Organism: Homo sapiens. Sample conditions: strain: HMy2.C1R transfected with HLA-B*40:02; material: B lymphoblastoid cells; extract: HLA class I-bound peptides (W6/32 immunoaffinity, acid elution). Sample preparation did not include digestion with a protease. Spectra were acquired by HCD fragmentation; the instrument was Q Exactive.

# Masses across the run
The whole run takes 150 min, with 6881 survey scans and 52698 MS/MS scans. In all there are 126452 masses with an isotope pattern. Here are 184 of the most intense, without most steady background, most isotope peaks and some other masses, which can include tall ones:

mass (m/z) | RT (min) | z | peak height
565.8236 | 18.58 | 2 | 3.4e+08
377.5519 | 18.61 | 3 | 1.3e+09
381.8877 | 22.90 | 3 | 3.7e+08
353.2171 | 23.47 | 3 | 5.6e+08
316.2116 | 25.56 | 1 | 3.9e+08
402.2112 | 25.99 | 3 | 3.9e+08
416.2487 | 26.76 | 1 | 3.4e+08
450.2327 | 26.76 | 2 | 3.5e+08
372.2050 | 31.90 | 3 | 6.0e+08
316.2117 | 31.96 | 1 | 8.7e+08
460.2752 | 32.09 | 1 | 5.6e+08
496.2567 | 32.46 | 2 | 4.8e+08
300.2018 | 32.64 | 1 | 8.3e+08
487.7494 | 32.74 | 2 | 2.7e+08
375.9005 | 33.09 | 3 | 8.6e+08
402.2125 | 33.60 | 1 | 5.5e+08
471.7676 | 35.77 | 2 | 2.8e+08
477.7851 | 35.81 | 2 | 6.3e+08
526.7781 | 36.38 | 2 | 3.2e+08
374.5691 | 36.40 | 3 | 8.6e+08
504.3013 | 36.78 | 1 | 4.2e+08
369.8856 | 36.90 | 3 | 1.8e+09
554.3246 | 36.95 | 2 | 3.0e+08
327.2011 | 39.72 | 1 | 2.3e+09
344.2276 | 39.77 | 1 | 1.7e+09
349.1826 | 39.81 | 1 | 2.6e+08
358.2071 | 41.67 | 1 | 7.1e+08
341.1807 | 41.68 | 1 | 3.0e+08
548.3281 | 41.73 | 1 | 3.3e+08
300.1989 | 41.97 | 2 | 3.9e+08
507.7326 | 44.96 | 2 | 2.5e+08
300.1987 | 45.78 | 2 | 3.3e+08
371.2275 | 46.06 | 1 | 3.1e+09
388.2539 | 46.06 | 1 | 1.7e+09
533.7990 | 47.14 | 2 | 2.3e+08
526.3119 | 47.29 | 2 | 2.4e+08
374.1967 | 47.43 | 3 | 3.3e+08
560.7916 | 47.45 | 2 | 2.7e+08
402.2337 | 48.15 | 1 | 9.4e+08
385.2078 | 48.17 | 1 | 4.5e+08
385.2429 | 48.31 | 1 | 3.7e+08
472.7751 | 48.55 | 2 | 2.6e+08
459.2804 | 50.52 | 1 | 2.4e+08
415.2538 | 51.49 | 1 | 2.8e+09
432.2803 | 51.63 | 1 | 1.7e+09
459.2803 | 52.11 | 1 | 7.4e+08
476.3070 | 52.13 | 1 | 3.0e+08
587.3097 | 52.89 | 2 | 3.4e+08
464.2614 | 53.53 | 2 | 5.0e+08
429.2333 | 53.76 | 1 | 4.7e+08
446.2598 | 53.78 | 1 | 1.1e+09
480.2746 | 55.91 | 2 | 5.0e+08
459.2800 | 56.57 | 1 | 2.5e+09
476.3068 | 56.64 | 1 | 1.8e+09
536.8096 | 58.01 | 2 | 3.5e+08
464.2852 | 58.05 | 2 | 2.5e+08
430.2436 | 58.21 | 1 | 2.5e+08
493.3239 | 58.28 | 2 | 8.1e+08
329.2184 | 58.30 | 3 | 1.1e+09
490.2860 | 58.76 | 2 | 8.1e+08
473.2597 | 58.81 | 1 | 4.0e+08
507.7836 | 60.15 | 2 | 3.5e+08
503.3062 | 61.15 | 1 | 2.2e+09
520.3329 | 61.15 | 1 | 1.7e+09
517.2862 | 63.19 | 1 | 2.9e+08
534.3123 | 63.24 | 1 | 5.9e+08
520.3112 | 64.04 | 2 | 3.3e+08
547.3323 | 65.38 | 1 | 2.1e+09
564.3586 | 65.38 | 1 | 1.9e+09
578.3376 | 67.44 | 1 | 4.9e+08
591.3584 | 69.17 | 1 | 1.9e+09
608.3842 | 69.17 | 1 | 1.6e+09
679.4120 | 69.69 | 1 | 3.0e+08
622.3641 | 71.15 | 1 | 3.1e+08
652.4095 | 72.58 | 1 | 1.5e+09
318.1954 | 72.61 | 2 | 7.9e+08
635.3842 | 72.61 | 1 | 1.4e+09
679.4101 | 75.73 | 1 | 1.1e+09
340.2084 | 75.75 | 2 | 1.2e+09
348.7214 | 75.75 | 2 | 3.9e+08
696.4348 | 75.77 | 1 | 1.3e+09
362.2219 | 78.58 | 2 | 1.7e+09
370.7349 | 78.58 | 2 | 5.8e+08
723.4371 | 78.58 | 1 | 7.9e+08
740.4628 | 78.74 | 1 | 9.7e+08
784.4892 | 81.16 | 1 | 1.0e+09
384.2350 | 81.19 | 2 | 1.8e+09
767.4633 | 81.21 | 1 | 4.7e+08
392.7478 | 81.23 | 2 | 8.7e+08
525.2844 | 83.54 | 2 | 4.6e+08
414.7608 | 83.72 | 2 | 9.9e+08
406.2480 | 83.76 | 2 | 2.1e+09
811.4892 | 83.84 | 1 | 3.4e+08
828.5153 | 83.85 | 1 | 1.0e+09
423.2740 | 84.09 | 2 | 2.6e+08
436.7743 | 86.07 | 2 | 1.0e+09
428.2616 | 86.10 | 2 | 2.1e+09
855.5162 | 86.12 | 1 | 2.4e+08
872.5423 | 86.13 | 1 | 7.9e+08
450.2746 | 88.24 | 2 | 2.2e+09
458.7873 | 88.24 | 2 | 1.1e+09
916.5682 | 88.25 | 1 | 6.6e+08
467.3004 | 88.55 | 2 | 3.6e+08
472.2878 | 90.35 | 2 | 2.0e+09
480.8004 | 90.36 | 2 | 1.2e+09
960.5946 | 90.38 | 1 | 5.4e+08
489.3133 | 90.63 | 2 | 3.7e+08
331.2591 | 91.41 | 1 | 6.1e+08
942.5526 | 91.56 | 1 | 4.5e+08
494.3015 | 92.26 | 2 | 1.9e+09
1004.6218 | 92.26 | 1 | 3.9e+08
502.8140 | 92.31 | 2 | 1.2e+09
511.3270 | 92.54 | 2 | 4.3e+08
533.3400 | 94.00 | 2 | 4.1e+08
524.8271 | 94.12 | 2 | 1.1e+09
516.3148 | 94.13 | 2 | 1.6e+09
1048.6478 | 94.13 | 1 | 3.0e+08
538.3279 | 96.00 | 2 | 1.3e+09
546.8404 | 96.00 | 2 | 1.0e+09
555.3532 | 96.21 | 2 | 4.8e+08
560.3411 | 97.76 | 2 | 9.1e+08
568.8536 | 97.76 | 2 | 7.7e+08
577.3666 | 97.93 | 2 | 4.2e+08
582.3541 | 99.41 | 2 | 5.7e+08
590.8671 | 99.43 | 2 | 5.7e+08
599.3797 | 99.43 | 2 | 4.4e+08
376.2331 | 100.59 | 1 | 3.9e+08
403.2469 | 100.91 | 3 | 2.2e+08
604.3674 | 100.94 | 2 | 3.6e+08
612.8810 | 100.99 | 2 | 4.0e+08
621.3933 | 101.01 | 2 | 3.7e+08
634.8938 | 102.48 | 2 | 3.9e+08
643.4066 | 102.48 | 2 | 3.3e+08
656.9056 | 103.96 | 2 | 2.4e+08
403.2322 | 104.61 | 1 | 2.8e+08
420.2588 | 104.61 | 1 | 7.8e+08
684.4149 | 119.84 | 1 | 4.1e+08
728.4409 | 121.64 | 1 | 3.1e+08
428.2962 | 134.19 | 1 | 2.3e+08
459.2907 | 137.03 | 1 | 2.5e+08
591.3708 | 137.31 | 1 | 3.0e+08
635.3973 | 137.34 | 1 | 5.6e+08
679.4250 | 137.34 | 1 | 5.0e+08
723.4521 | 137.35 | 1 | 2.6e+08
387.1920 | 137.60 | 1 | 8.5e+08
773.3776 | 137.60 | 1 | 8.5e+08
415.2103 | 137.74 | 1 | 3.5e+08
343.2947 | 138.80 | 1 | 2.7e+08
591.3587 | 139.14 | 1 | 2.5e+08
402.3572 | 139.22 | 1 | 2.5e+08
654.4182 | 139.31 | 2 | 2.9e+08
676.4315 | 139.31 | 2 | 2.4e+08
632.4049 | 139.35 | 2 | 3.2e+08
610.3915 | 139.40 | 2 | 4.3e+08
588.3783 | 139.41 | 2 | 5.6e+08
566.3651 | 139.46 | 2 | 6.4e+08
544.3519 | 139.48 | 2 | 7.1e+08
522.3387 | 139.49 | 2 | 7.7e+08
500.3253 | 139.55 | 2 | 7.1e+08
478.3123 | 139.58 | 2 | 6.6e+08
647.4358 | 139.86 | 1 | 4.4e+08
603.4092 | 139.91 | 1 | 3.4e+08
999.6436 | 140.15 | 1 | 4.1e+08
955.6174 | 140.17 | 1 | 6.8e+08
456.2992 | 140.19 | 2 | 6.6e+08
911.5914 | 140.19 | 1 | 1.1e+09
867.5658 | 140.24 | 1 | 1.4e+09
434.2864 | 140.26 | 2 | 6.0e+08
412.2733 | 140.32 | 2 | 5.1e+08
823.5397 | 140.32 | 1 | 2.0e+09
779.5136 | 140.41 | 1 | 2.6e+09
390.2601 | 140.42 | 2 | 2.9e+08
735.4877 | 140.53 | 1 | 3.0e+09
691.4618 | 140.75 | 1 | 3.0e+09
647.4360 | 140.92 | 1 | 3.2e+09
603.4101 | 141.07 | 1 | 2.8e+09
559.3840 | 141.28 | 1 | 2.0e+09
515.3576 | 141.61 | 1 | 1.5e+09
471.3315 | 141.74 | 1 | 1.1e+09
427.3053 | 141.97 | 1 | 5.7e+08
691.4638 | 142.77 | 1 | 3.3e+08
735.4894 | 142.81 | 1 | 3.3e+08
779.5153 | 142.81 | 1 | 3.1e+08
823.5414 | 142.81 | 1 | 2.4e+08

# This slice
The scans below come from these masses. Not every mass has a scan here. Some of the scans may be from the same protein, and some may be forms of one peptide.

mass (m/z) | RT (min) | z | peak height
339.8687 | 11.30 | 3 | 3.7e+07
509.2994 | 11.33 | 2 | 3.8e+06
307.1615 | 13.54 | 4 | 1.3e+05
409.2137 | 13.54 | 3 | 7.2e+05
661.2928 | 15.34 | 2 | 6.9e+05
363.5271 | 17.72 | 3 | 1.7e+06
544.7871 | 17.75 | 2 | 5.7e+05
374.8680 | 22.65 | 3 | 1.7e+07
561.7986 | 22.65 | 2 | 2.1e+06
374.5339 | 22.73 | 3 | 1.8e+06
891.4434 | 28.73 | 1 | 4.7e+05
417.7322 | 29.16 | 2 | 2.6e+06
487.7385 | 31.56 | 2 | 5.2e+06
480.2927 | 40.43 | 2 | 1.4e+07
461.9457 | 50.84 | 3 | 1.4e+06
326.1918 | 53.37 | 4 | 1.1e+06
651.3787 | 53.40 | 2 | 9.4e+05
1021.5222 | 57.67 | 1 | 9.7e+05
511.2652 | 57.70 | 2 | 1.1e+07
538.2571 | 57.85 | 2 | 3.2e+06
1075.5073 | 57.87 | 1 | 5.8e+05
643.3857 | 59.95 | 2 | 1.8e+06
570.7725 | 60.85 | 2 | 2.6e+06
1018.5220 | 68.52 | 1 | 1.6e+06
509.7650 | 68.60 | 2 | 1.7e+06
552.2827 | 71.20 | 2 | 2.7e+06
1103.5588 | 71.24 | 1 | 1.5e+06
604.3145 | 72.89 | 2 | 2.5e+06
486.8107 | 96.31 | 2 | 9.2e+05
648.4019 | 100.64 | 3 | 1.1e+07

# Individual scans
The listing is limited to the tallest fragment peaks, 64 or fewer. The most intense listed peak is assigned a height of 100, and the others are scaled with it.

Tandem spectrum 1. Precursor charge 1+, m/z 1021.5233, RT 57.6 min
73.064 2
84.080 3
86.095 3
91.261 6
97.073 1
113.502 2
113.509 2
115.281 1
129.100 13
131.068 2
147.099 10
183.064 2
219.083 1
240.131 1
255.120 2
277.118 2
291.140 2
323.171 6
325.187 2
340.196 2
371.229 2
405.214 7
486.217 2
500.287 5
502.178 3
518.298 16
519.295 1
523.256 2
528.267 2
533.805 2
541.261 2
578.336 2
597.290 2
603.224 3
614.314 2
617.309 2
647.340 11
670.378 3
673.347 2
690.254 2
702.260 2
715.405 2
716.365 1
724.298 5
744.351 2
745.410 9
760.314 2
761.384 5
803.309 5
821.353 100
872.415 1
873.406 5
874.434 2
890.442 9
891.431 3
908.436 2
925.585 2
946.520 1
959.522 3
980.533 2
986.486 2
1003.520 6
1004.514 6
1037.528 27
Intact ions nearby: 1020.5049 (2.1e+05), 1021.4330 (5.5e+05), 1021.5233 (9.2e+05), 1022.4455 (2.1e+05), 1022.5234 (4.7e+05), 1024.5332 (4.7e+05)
Leading candidate: FEKIENEL
Conf.: very strong, 99%
Source protein: V-type proton ATPase 116 kDa subunit a 1 (ATP6V0A1, Q93050)
Peak annotations: 84.080 (immonium K-NH3), 86.095 (immonium L/I), 277.118 (b2), 371.229 (internal EKI), 405.214 (b3), 486.217 (y4-H2O), 500.287 (b4-H2O), 518.298 (b4), 617.309 (y5), 647.340 (b5), 744.351 (b6-NH3), 745.410 (y6), 761.384 (b6), 872.415 (b7-H2O), 873.406 (b7-NH3), 1003.520 (prec-H2O), 1004.514 (prec-H2O+i)

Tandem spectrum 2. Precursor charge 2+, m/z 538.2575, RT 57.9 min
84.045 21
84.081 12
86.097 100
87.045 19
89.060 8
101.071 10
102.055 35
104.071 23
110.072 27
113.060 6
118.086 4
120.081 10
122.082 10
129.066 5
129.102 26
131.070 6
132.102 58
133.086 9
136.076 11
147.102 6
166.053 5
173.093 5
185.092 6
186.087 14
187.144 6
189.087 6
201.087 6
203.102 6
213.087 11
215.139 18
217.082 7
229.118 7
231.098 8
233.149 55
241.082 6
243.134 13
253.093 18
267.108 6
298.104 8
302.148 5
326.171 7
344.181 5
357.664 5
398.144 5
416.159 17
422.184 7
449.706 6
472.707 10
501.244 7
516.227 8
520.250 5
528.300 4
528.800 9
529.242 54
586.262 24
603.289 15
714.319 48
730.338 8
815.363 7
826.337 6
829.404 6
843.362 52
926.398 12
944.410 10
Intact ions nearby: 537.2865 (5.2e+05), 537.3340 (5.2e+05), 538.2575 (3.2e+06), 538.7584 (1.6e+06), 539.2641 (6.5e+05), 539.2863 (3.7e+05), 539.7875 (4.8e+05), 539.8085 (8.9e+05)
Leading candidate: HDYLGQETL
Conf.: very strong, 99%
Source protein: Frizzled-6 (FZD6, O60353)
Peak annotations: 84.045 (immonium E-H2O), 86.097 (immonium L/I), 101.071 (immonium Q), 102.055 (immonium E), 110.072 (immonium H), 132.102 (y1), 136.076 (immonium Y), 186.087 (internal GQ), 203.102 (internal ET-CO), 213.087 (internal ET-H2O), 215.139 (y2-H2O), 231.098 (internal ET), 233.149 (y2), 253.093 (b2), 344.181 (y3-H2O), 357.664 (b6²⁺), 398.144 (b3-H2O), 416.159 (b3), 422.184 (b7²⁺), 472.707 (b8²⁺), 501.244 (a4), 529.242 (b4), 586.262 (b5), 714.319 (b6), 815.363 (a7), 826.337 (b7-NH3), 843.362 (b7), 926.398 (b8-H2O), 944.410 (b8)

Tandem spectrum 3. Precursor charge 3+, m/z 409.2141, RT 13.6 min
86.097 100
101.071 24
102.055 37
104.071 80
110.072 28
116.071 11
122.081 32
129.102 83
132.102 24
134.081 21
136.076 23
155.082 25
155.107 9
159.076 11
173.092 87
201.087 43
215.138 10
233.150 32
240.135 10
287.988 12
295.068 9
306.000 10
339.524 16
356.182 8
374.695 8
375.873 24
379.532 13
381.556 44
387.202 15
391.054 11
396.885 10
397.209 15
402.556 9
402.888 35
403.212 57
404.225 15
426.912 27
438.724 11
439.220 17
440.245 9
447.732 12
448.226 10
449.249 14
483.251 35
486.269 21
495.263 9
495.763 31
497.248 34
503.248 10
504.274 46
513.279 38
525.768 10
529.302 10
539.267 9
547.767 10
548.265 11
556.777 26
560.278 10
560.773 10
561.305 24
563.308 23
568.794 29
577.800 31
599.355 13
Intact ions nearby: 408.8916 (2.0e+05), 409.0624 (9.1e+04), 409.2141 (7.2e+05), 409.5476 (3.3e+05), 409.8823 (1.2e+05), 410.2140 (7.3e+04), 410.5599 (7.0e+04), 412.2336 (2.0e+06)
Leading candidate: AEQKDRQHTL
Conf.: very strong, 99%
Source protein: Amyloid-beta precursor protein (APP, P05067)
Peak annotations: 86.097 (immonium L/I), 101.071 (immonium Q), 102.055 (immonium E), 110.072 (immonium H), 132.102 (y1), 173.092 (a2), 201.087 (b2), 215.138 (y2-H2O), 233.150 (y2), 403.212 (prec-H2O³⁺), 440.245 (y7-H2O²⁺), 449.249 (y7²⁺), 497.248 (b8²⁺), 504.274 (y8-H2O²⁺), 513.279 (y8²⁺), 547.767 (b9²⁺), 548.265 (b9²⁺+i), 568.794 (y9-H2O²⁺), 577.800 (y9²⁺)

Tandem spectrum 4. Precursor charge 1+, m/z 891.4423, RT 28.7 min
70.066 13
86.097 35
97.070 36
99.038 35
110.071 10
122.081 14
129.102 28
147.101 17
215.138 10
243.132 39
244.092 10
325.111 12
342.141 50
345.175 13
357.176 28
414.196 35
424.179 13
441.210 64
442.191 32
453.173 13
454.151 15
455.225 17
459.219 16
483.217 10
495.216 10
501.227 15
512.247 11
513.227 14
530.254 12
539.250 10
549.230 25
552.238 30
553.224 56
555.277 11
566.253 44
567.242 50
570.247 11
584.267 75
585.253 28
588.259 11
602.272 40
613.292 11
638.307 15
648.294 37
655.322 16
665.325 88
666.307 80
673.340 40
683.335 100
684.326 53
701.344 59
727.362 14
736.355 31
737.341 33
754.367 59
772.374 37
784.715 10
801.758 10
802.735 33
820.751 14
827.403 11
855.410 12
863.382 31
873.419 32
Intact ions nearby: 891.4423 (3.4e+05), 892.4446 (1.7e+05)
Leading candidate: LENGSTVAT
Conf.: very strong, 99%
Source protein: Neurabin-2 (PPP1R9B, Q96SB3)
Peak annotations: 86.097 (immonium L/I), 215.138 (a2), 243.132 (b2), 345.175 (internal GSTV), 357.176 (b3), 414.196 (b4), 483.217 (b5-H2O), 501.227 (b5), 584.267 (b6-H2O), 585.253 (b6-NH3), 602.272 (b6), 683.335 (b7-H2O), 684.326 (b7-NH3), 701.344 (b7), 754.367 (b8-H2O), 772.374 (b8), 873.419 (prec-H2O)

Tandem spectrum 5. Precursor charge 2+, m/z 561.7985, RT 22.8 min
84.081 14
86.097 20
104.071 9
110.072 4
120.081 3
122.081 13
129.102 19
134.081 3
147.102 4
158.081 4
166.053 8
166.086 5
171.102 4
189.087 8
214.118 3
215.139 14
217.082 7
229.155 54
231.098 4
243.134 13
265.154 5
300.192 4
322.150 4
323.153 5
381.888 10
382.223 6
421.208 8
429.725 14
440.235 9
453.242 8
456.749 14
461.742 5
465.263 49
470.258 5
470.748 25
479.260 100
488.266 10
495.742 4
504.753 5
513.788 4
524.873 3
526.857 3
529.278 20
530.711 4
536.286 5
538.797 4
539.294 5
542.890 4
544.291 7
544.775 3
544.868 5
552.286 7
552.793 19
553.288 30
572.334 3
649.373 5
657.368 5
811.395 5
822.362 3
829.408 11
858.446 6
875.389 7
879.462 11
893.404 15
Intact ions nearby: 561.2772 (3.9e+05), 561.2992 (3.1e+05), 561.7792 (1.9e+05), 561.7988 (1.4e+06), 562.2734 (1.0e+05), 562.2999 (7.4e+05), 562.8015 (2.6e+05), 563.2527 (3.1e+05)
Leading candidate: KERDKSNVF
Conf.: very strong, 99%
Source protein: Nucleolar protein 14 (NOP14, P78316)
Peak annotations: 84.081 (immonium K-NH3), 120.081 (immonium F), 166.086 (y1), 265.154 (y2), 421.208 (b7-NH3²⁺), 429.725 (b7²⁺), 470.258 (b8-H2O²⁺), 470.748 (b8-NH3²⁺), 479.260 (b8²⁺), 529.278 (b4), 552.793 (prec-H2O²⁺), 553.288 (prec-NH3²⁺), 657.368 (b5), 858.446 (b7)

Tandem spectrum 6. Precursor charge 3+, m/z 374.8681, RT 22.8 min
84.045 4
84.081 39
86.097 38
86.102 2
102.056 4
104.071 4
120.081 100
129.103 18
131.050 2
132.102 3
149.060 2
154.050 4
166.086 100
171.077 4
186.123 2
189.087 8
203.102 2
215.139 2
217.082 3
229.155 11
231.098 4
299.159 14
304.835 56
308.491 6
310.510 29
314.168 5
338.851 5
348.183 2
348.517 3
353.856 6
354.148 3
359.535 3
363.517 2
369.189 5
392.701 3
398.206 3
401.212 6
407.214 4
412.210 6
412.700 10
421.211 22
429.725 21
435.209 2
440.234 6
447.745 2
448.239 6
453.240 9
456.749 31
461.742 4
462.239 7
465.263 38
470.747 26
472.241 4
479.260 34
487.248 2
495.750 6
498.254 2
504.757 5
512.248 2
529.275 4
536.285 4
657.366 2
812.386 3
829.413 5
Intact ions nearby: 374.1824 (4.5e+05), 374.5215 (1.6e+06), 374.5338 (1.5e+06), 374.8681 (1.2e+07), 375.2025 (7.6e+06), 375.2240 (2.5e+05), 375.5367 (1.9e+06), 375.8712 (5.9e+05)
Same neutral mass as scan 5, in a different charge state and at about the same time. Recurring here: scan 5's b4, b5, b7²⁺, b8²⁺ and y1.
Leading candidate: KERDKSNVF
Conf.: very strong, 99%
Source protein: Nucleolar protein 14 (NOP14, P78316)
Peak annotations: 84.045 (immonium E-H2O), 84.081 (immonium K-NH3), 102.056 (immonium E), 120.081 (immonium F), 166.086 (y1), 369.189 (prec-NH3³⁺), 421.211 (b7-NH3²⁺), 429.725 (b7²⁺), 470.747 (b8-NH3²⁺), 479.260 (b8²⁺), 512.248 (b4-NH3), 529.275 (b4), 657.366 (b5)

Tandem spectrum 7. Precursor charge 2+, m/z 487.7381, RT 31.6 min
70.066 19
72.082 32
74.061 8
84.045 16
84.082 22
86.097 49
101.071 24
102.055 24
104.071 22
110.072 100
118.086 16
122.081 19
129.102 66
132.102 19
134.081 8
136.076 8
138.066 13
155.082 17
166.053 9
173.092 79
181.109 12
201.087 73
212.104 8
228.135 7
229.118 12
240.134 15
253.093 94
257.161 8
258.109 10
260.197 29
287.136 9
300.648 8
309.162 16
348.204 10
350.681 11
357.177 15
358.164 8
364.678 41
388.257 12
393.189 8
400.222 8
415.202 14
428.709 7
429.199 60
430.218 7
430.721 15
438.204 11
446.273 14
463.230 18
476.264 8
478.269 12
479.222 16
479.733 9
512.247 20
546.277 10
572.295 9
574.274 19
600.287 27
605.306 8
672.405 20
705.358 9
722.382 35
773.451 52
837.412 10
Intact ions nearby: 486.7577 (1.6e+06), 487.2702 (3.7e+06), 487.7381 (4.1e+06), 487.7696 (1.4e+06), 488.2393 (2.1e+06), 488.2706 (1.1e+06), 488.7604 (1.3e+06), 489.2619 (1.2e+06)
Leading candidate: HDPLHQEV
Conf.: very strong, 99%
Source protein: E3 ubiquitin-protein ligase RNF38 (RNF38, Q9H0F5)
Peak annotations: 70.066 (immonium P), 72.082 (immonium V), 84.045 (immonium E-H2O), 86.097 (immonium L/I), 101.071 (immonium Q), 102.055 (immonium E), 110.072 (immonium H), 118.086 (y1), 229.118 (y2-H2O), 253.093 (b2), 258.109 (internal QE), 300.648 (b5²⁺), 348.204 (internal PLH), 357.177 (y3-H2O), 358.164 (y3-NH3), 364.678 (b6²⁺), 429.199 (b7²⁺), 463.230 (b4), 476.264 (internal PLHQ), 479.222 (prec-NH3²⁺), 512.247 (y4), 572.295 (a5), 600.287 (b5), 605.306 (internal PLHQE), 705.358 (y6-NH3), 722.382 (y6), 837.412 (y7)

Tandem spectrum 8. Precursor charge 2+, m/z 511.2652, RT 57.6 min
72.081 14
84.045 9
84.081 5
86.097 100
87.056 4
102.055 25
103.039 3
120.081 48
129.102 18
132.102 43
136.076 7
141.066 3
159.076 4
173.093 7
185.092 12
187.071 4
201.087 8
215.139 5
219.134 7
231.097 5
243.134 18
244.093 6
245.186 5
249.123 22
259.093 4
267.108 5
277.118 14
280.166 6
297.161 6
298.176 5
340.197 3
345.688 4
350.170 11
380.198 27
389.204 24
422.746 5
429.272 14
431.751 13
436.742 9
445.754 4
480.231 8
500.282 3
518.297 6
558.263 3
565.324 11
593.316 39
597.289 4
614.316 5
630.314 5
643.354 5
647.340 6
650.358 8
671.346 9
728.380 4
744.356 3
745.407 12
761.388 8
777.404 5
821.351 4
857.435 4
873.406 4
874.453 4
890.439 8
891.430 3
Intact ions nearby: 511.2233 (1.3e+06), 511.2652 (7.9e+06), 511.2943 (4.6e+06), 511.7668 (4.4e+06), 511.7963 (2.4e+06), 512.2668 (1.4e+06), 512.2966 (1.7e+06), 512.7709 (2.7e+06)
Same neutral mass as scan 1, at another charge and at about the same time. Recurring here: that scan's b2, b4, b5, b6 and y6.
Leading candidate: FEKIENEL
Conf.: very strong, 99%
Source protein: V-type proton ATPase 116 kDa subunit a 1 (ATP6V0A1, Q93050)
Peak annotations: 84.045 (immonium E-H2O), 84.081 (immonium K-NH3), 86.097 (immonium L/I), 87.056 (immonium N), 102.055 (immonium E), 120.081 (immonium F), 132.102 (y1), 243.134 (y2-H2O), 244.093 (internal EN), 249.123 (a2), 277.118 (b2), 500.282 (b4-H2O), 518.297 (b4), 630.314 (b5-NH3), 647.340 (b5), 728.380 (y6-NH3), 744.356 (b6-NH3), 745.407 (y6), 761.388 (b6), 857.435 (y7-NH3), 873.406 (b7-NH3), 874.453 (y7)

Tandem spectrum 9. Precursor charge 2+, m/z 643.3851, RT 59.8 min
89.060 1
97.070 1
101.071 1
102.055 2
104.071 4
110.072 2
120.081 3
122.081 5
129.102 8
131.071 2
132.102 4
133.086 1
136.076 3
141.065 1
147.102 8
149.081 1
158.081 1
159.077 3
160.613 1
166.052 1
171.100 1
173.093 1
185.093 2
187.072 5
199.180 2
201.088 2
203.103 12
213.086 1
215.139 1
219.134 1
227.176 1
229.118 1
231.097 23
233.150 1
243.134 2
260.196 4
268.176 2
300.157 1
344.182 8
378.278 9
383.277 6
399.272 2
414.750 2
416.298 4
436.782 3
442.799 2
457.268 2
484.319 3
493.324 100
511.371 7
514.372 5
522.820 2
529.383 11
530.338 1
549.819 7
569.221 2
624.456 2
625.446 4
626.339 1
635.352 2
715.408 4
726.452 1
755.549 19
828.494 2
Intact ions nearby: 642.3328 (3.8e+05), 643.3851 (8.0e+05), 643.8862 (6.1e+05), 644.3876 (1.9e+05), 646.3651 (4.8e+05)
Leading candidate: not identified

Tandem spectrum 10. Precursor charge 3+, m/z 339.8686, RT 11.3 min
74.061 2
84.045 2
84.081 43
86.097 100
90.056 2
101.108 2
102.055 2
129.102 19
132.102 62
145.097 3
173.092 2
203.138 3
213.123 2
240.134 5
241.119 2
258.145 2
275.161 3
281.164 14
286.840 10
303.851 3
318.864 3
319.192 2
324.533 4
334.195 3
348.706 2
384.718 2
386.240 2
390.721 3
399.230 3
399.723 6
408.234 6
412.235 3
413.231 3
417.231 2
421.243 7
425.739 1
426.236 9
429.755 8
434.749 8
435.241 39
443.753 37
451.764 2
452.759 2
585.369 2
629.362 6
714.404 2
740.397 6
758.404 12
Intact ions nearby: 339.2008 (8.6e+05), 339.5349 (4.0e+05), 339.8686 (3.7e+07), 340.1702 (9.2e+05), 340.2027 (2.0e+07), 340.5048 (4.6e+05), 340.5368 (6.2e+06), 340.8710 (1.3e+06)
Leading candidate: KEKAKETAL
Conf.: strong, 95%
Source protein: PRELI domain-containing protein 1, mitochondrial (PRELID1, Q9Y255)
Peak annotations: 74.061 (immonium T), 84.045 (immonium E-H2O), 84.081 (immonium K-NH3), 86.097 (immonium L/I), 101.108 (a1), 102.055 (immonium E), 132.102 (y1), 145.097 (internal TA-CO), 173.092 (internal TA), 203.138 (y2), 240.134 (b2-H2O), 241.119 (b2-NH3), 258.145 (b2), 281.164 (y5²⁺), 334.195 (prec-NH3³⁺), 348.706 (b6-H2O²⁺), 386.240 (b3), 399.230 (b7-H2O²⁺), 399.723 (b7-NH3²⁺), 408.234 (b7²⁺), 434.749 (b8-H2O²⁺), 435.241 (b8-NH3²⁺), 443.753 (b8²⁺), 585.369 (b5), 714.404 (b6)

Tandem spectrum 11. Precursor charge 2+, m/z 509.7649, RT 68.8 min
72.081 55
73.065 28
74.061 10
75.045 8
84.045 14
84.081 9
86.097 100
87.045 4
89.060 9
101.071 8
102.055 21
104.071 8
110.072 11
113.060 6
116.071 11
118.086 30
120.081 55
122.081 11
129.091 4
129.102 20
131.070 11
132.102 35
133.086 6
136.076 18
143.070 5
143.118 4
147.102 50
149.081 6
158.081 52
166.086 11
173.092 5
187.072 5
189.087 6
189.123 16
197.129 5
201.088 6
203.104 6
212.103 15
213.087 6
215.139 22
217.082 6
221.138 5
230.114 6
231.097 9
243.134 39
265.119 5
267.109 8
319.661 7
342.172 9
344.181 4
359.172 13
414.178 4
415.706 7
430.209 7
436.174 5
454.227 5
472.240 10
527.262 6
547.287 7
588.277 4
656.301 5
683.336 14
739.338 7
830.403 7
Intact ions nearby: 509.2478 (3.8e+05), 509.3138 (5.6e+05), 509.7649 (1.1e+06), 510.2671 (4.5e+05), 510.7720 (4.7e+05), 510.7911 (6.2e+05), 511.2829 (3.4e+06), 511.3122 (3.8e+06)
Leading candidate: IETQPNFAV
Conf.: very strong, 99%
Source protein: UDP-N-acetylglucosamine--peptide N-acetylglucosaminyltransferase 110 kDa subunit (OGT, O15294)
Peak annotations: 72.081 (immonium V), 74.061 (immonium T), 84.045 (immonium E-H2O), 86.097 (immonium L/I), 101.071 (immonium Q), 102.055 (immonium E), 118.086 (y1), 120.081 (immonium F), 189.123 (y2), 215.139 (a2), 243.134 (b2), 344.181 (b3), 359.172 (internal PNF), 430.209 (internal PNFA), 454.227 (b4-H2O), 472.240 (b4), 547.287 (y5), 683.336 (b6), 830.403 (b7)

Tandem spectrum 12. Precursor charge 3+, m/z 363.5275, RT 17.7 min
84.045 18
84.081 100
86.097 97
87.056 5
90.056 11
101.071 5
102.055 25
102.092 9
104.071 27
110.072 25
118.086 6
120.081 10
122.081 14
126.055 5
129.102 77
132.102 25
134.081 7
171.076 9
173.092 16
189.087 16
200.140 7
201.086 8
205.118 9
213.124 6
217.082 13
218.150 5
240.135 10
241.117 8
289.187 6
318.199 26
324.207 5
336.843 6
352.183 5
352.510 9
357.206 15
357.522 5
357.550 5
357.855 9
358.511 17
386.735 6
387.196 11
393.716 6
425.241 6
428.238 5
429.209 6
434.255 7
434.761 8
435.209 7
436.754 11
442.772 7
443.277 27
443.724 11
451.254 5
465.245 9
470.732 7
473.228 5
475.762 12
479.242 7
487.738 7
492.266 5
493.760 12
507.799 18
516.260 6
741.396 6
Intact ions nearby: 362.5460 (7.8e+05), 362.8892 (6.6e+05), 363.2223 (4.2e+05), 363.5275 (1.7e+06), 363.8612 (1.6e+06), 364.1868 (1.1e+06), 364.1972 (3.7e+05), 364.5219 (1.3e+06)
Leading candidate: SEKEQRQAL
Conf.: strong, 95%
Source protein: RUN and FYVE domain-containing protein 1 (RUFY1, Q96T51)
Peak annotations: 84.045 (immonium E-H2O), 84.081 (immonium K-NH3), 86.097 (immonium L/I), 101.071 (immonium Q), 102.055 (immonium E), 132.102 (y1), 173.092 (b3²⁺), 189.087 (a2), 217.082 (b2), 357.522 (prec-H2O³⁺), 357.855 (prec-NH3³⁺), 428.238 (y7-NH3²⁺), 435.209 (b7-NH3²⁺), 436.754 (y7²⁺), 443.724 (b7²⁺), 470.732 (b8-NH3²⁺), 479.242 (b8²⁺), 492.266 (y8-H2O²⁺)

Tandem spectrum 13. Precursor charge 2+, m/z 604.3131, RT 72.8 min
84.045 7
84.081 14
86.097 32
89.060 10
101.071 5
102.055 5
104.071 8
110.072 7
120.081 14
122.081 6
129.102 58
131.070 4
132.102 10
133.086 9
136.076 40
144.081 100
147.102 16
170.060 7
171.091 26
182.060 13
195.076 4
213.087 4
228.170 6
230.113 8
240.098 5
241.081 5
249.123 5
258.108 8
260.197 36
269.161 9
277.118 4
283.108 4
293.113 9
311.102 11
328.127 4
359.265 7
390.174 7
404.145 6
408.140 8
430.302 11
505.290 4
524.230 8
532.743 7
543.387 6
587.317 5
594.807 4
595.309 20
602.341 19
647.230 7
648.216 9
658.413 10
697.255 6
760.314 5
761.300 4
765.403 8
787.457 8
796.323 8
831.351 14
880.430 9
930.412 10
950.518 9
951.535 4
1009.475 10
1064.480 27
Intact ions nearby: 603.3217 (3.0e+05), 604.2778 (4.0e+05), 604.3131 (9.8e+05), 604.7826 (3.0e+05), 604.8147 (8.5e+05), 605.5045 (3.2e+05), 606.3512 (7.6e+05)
Leading candidate: QEYEDIAVKL
Conf.: very strong, 99%
Source protein: UDP-N-acetylglucosamine--peptide N-acetylglucosaminyltransferase 110 kDa subunit (OGT, O15294)
Peak annotations: 84.045 (immonium E-H2O), 84.081 (immonium K-NH3), 86.097 (immonium L/I), 101.071 (a1), 102.055 (immonium E), 132.102 (y1), 136.076 (immonium Y), 230.113 (a2), 240.098 (b2-H2O), 241.081 (b2-NH3), 258.108 (b2), 260.197 (y2), 359.265 (y3), 404.145 (b3-NH3), 408.140 (internal YED), 430.302 (y4), 543.387 (y5), 595.309 (prec-H2O²⁺), 647.230 (b5-H2O), 648.216 (b5-NH3), 658.413 (y6), 760.314 (b6-H2O), 761.300 (b6-NH3), 787.457 (y7), 831.351 (b7-H2O), 930.412 (b8-H2O), 950.518 (y8)

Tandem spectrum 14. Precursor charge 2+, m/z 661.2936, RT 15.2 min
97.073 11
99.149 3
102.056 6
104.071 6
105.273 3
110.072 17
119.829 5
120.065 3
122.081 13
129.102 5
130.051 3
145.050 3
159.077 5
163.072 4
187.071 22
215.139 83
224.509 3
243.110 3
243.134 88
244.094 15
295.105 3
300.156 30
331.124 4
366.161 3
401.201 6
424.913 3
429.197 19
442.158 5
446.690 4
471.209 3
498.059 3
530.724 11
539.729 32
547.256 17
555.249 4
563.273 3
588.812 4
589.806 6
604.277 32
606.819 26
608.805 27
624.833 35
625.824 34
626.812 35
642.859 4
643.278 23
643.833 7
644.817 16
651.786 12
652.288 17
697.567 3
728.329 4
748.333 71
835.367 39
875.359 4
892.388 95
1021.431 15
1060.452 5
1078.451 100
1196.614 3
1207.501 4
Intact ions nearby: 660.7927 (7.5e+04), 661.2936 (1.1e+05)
Leading candidate: no confident match

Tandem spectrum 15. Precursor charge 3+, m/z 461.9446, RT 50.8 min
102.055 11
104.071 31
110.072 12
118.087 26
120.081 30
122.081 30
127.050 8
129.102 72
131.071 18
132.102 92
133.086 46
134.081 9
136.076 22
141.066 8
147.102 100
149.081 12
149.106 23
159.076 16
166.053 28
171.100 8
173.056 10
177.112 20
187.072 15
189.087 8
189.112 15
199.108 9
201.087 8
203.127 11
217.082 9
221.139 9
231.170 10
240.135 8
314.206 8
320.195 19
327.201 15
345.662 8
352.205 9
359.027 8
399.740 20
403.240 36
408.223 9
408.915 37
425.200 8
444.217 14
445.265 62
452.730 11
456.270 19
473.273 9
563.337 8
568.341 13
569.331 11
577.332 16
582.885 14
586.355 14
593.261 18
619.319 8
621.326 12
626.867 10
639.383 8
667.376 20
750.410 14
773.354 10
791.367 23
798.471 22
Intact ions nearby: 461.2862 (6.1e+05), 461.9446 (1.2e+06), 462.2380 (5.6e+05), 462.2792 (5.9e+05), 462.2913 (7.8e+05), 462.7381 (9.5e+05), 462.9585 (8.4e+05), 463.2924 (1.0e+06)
Leading candidate: KESKLPGDKGLVL
Conf.: strong, 90%
Source protein: Calnexin (CANX, P27824)
Peak annotations: 102.055 (immonium E), 132.102 (y1), 231.170 (y2), 240.135 (b2-H2O), 399.740 (y8²⁺), 456.270 (prec-NH3³⁺), 473.273 (b4), 568.341 (b5-H2O), 569.331 (b5-NH3), 577.332 (b11²⁺), 586.355 (b5), 626.867 (b12²⁺), 798.471 (y8)

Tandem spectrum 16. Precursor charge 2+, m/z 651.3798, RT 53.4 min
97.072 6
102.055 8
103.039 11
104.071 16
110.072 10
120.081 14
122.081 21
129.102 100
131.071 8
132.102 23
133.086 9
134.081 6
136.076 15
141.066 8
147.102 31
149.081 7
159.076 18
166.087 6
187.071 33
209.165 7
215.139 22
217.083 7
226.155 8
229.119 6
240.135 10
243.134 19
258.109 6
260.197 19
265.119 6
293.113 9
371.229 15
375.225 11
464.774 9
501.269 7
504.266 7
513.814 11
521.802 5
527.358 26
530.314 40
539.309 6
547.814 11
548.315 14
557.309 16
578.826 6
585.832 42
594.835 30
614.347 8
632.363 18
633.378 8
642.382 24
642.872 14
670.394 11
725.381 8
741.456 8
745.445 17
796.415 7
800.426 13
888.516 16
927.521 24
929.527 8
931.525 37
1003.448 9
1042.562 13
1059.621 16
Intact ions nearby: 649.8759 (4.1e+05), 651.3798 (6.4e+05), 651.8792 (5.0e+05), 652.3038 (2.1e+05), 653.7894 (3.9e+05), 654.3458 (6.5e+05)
Leading candidate: LEKWLKEDKL
Conf.: very strong, 99%
Source protein: Clathrin heavy chain 1 (CLTC, Q00610) (or a close relative)
Peak annotations: 102.055 (immonium E), 132.102 (y1), 215.139 (a2), 243.134 (b2), 260.197 (y2), 371.229 (b3), 375.225 (y3), 501.269 (internal KEDK), 504.266 (y4), 521.802 (y8-NH3²⁺), 530.314 (y8²⁺), 557.309 (b4), 585.832 (b9²⁺), 594.835 (y9²⁺), 614.347 (y5-H2O), 632.363 (y5), 670.394 (b5), 745.445 (y6), 931.525 (y7), 1042.562 (b8), 1059.621 (y8)

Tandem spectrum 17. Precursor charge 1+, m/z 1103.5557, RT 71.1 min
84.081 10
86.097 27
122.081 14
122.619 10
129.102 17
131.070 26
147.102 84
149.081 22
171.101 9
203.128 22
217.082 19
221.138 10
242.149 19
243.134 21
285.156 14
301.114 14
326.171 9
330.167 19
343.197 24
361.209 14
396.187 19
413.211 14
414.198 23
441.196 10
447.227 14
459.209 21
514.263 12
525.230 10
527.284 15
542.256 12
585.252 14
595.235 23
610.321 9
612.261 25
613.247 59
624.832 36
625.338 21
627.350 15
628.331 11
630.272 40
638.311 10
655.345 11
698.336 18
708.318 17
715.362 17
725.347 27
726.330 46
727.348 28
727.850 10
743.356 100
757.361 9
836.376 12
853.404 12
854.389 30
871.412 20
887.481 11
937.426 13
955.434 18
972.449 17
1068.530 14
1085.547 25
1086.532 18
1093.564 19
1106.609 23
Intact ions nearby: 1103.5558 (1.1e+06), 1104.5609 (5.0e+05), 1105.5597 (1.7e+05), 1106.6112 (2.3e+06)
Leading candidate: SELEGNLQTL
Conf.: very strong, 99%
Source protein: Neurabin-2 (PPP1R9B, Q96SB3)
Peak annotations: 86.097 (immonium L/I), 217.082 (b2), 242.149 (internal LQ), 243.134 (internal EL), 285.156 (internal GNL), 301.114 (internal EGN), 330.167 (b3), 343.197 (y3-H2O), 361.209 (y3), 413.211 (internal GNLQ), 414.198 (internal LEGN), 459.209 (b4), 612.261 (b6-H2O), 613.247 (b6-NH3), 627.350 (y6-H2O), 628.331 (y6-NH3), 630.272 (b6), 715.362 (a7), 725.347 (b7-H2O), 726.330 (b7-NH3), 743.356 (b7), 853.404 (b8-H2O), 854.389 (b8-NH3), 871.412 (b8), 887.481 (y8), 955.434 (b9-NH3), 1085.547 (prec-H2O), 1086.532 (prec-NH3)

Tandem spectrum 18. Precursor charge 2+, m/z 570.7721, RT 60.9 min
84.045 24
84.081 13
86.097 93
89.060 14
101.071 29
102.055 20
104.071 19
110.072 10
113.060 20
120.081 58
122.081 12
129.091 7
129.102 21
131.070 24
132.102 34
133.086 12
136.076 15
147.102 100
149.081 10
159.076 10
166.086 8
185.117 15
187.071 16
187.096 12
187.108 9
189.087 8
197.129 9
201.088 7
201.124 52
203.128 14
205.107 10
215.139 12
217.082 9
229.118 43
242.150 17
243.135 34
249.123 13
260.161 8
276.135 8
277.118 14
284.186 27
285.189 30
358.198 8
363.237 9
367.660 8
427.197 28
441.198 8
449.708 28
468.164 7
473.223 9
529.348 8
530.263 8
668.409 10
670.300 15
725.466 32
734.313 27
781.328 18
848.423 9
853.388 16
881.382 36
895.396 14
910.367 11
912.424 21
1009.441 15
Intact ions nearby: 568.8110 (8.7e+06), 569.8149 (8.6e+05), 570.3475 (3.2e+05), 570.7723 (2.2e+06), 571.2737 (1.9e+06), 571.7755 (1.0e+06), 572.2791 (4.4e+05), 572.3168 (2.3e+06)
Leading candidate: VESRDM[Oxidation]FQL
Conf.: very strong, 99%
Source protein: Phosphatidylinositol-3,5-bisphosphate 3-phosphatase MTMR4 (MTMR4, Q9NYA4)
Peak annotations: 84.045 (immonium E-H2O), 86.097 (immonium L/I), 101.071 (immonium Q), 102.055 (immonium E), 120.081 (immonium F), 132.102 (y1), 201.124 (a2), 229.118 (b2), 242.150 (y2-H2O), 243.135 (y2-NH3), 260.161 (y2), 367.660 (b6²⁺), 441.198 (b7²⁺), 734.313 (b6), 848.423 (y7-CH4SO), 853.388 (a7), 881.382 (b7), 895.396 (y7-NH3), 912.424 (y7), 1009.441 (b8)

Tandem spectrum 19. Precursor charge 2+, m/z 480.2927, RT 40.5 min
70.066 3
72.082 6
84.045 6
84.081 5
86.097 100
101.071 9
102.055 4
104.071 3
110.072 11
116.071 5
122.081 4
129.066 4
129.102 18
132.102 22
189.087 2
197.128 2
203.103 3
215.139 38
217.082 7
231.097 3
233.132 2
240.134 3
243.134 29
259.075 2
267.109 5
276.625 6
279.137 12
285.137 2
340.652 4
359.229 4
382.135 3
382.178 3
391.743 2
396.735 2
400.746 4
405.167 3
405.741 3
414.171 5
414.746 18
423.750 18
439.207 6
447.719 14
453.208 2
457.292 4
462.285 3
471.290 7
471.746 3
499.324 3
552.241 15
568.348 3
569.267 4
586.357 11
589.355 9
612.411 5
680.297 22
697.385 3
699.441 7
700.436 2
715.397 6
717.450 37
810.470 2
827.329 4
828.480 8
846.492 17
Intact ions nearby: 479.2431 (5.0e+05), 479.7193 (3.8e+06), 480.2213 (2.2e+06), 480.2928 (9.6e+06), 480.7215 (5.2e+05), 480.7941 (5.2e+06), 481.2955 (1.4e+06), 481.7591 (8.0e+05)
Leading candidate: LEKEKSLL
Conf.: very weak, 35%
Not ruled out: LEKKLSEL [very weak, 30%]; LEKKLSEI [very weak, 5%]; IEKLKSEL [very weak, 5%]
Peak annotations (first sequence): 84.045 (immonium E-H2O), 84.081 (immonium K-NH3), 86.097 (immonium L/I), 102.055 (immonium E), 132.102 (y1), 215.139 (a2), 243.134 (b2), 359.229 (y6²⁺), 405.741 (b7-H2O²⁺), 414.746 (b7²⁺), 423.750 (y7²⁺), 471.290 (prec-H2O²⁺), 589.355 (y5), 697.385 (b6-H2O), 699.441 (y6-H2O), 715.397 (b6), 717.450 (y6), 810.470 (b7-H2O), 828.480 (b7), 846.492 (y7)

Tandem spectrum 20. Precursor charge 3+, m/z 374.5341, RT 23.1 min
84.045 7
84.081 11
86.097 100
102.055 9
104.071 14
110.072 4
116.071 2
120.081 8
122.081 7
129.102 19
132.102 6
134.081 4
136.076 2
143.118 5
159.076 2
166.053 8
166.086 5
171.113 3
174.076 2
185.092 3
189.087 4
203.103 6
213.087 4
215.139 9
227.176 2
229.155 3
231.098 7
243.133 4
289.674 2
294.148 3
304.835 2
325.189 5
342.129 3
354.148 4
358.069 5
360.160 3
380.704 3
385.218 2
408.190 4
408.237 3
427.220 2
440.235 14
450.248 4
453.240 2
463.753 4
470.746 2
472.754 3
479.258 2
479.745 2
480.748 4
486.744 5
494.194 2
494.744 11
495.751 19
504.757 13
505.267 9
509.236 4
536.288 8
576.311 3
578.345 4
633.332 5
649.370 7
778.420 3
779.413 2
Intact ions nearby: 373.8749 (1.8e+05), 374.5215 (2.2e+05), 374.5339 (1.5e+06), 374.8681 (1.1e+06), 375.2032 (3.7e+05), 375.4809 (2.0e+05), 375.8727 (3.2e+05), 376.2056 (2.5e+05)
Leading candidate: IETEIKNKM[Oxidation]
Conf.: very strong, 98%
Source protein: Calcyclin-binding protein (CACYBP, Q9HB71)
Peak annotations: 84.045 (immonium E-H2O), 84.081 (immonium K-NH3), 86.097 (immonium L/I), 102.055 (immonium E), 166.053 (y1), 203.103 (internal ET-CO), 213.087 (internal ET-H2O), 215.139 (a2), 231.098 (internal ET), 243.133 (b2), 294.148 (y2), 325.189 (y5²⁺), 380.704 (y6-H2O²⁺), 408.190 (y3), 408.237 (y7-CH4SO²⁺), 440.235 (y7²⁺), 472.754 (y8-CH4SO²⁺), 495.751 (y8-H2O²⁺), 504.757 (y8²⁺), 536.288 (y4), 649.370 (y5), 778.420 (y6)

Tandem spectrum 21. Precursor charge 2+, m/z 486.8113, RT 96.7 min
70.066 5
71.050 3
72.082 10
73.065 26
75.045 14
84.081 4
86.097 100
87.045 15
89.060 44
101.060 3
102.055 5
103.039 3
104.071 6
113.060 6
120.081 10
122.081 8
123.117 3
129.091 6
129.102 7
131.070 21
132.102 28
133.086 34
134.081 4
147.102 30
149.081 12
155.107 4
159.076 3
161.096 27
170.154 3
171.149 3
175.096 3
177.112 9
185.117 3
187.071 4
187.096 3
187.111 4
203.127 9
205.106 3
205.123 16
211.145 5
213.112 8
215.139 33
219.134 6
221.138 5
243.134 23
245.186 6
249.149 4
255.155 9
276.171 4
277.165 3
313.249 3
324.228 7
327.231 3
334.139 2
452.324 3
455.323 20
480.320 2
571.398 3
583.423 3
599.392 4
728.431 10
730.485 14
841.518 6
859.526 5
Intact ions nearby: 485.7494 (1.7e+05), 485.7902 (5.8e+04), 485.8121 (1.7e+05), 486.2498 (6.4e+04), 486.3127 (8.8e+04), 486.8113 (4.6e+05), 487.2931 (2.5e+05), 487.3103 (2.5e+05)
Leading candidate: LEFKPLLL
Conf.: very strong, 99%
Source protein: Clathrin heavy chain 1 (CLTC, Q00610)
Peak annotations: 70.066 (immonium P), 84.081 (immonium K-NH3), 86.097 (immonium L/I), 102.055 (immonium E), 120.081 (immonium F), 132.102 (y1), 215.139 (a2), 243.134 (b2), 245.186 (y2), 324.228 (internal PLL), 452.324 (internal KPLL), 455.323 (y4), 583.423 (y5), 728.431 (b6), 730.485 (y6), 841.518 (b7), 859.526 (y7)

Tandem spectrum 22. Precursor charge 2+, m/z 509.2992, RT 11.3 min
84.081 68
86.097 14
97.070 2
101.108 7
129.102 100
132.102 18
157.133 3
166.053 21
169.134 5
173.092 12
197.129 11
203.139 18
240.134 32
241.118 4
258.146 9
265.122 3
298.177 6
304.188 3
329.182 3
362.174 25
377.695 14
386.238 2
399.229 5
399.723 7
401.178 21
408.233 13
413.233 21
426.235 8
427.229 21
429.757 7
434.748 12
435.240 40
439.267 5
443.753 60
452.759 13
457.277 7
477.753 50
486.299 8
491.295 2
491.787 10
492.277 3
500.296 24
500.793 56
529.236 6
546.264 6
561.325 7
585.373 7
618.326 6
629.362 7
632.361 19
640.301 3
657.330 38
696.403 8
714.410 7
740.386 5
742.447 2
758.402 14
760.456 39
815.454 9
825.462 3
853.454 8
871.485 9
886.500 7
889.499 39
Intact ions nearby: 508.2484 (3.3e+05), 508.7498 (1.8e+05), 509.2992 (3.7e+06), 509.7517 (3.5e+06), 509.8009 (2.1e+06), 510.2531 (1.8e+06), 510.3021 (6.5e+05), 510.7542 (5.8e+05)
The same neutral mass as scan 10, in a different charge state and at about the same time. Recurring here: scan 10's b2, b3, b5, b6, b7²⁺, b8²⁺, y1 and y2.
Leading candidate: KEKAKETAL
Conf.: very strong, 99%
Source protein: PRELI domain-containing protein 1, mitochondrial (PRELID1, Q9Y255)
Peak annotations: 84.081 (immonium K-NH3), 86.097 (immonium L/I), 101.108 (a1), 132.102 (y1), 173.092 (internal TA), 203.139 (y2), 240.134 (b2-H2O), 241.118 (b2-NH3), 258.146 (b2), 304.188 (y3), 329.182 (internal EKA), 386.238 (b3), 399.229 (b7-H2O²⁺), 399.723 (b7-NH3²⁺), 408.233 (b7²⁺), 434.748 (b8-H2O²⁺), 435.240 (b8-NH3²⁺), 439.267 (b4-H2O), 443.753 (b8²⁺), 457.277 (b4), 500.296 (prec-H2O²⁺), 561.325 (y5), 585.373 (b5), 632.361 (y6), 696.403 (b6-H2O), 714.410 (b6), 742.447 (y7-H2O), 760.456 (y7), 871.485 (y8-H2O), 886.500 (b8), 889.499 (y8)
Likely interfering peptide: REDQKPVM[Oxidation], charge 2, m/z 509.75; its peaks: 166.053 (y1), 265.122 (y2), 362.174 (y3), 401.178 (b3), 529.236 (b4), 618.326 (y5), 657.330 (b5), 853.454 (b7)

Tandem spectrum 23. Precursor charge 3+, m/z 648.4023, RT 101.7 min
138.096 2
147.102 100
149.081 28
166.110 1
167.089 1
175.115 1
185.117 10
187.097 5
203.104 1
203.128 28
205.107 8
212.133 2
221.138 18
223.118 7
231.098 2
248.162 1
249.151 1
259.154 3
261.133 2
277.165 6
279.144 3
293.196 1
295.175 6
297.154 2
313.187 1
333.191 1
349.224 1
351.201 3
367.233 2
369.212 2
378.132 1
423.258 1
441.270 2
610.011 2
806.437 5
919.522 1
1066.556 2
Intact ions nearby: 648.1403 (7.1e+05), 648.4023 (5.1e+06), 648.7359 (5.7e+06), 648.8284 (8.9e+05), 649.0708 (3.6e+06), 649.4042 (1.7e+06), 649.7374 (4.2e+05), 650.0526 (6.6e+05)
Leading candidate: unassigned

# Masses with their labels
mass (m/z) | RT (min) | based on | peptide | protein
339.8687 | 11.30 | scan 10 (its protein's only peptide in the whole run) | KEKAKETAL | PRELID1 (rests on one peptide)
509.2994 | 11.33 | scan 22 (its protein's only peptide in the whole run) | KEKAKETAL | PRELID1 (rests on one peptide)
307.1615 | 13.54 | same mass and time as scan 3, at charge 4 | AEQKDRQHTL | APP
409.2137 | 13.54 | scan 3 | AEQKDRQHTL | APP
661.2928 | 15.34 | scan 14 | unassigned | -
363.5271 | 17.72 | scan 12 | SEKEQRQAL | RUFY1
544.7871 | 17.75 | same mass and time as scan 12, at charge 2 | SEKEQRQAL | RUFY1
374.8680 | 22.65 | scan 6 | KERDKSNVF | NOP14
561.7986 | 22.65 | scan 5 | KERDKSNVF | NOP14
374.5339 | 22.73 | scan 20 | IETEIKNKM[Oxidation] | CACYBP
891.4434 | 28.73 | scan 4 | LENGSTVAT | PPP1R9B
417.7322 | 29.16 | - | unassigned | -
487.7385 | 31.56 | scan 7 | HDPLHQEV | RNF38
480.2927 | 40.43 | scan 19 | LEKEKSLL (only a guess) | -
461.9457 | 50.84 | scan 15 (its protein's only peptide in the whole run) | KESKLPGDKGLVL | CANX (rests on one peptide)
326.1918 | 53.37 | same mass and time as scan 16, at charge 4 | LEKWLKEDKL | CLTC (or a close relative)
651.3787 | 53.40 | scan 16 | LEKWLKEDKL | CLTC (or a close relative)
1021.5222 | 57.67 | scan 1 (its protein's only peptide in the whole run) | FEKIENEL | ATP6V0A1 (rests on one peptide)
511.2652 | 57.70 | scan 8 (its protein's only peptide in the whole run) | FEKIENEL | ATP6V0A1 (rests on one peptide)
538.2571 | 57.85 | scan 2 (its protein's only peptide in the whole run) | HDYLGQETL | FZD6 (rests on one peptide)
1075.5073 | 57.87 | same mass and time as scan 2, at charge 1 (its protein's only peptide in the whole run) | HDYLGQETL | FZD6 (rests on one peptide)
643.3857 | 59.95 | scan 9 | unassigned | -
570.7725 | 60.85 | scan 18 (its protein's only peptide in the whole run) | VESRDM[Oxidation]FQL | MTMR4 (rests on one peptide)
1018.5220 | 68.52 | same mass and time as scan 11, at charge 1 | IETQPNFAV | OGT
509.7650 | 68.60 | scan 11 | IETQPNFAV | OGT
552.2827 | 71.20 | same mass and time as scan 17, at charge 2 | SELEGNLQTL | PPP1R9B
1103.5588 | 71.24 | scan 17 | SELEGNLQTL | PPP1R9B
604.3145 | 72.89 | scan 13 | QEYEDIAVKL | OGT
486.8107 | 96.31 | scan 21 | LEFKPLLL | CLTC
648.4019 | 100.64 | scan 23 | unassigned | -

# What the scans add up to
- Scans 4 and 17: 2 peptides of Neurabin-2 (PPP1R9B, Q96SB3). These scans cover residues 329-337 and 802-811 of its 817 residues.
- Scans 11 and 13: 2 peptides of UDP-N-acetylglucosamine--peptide N-acetylglucosaminyltransferase 110 kDa subunit (OGT, O15294). These scans cover residues 184-192 and 974-983 of its 1046 residues.
- Scans 16 and 21: 2 peptides of Clathrin heavy chain 1 (CLTC, Q00610). These scans cover residues 448-457 and 1412-1419 of its 1675 residues. 1 of the peptides could also come from a close relative.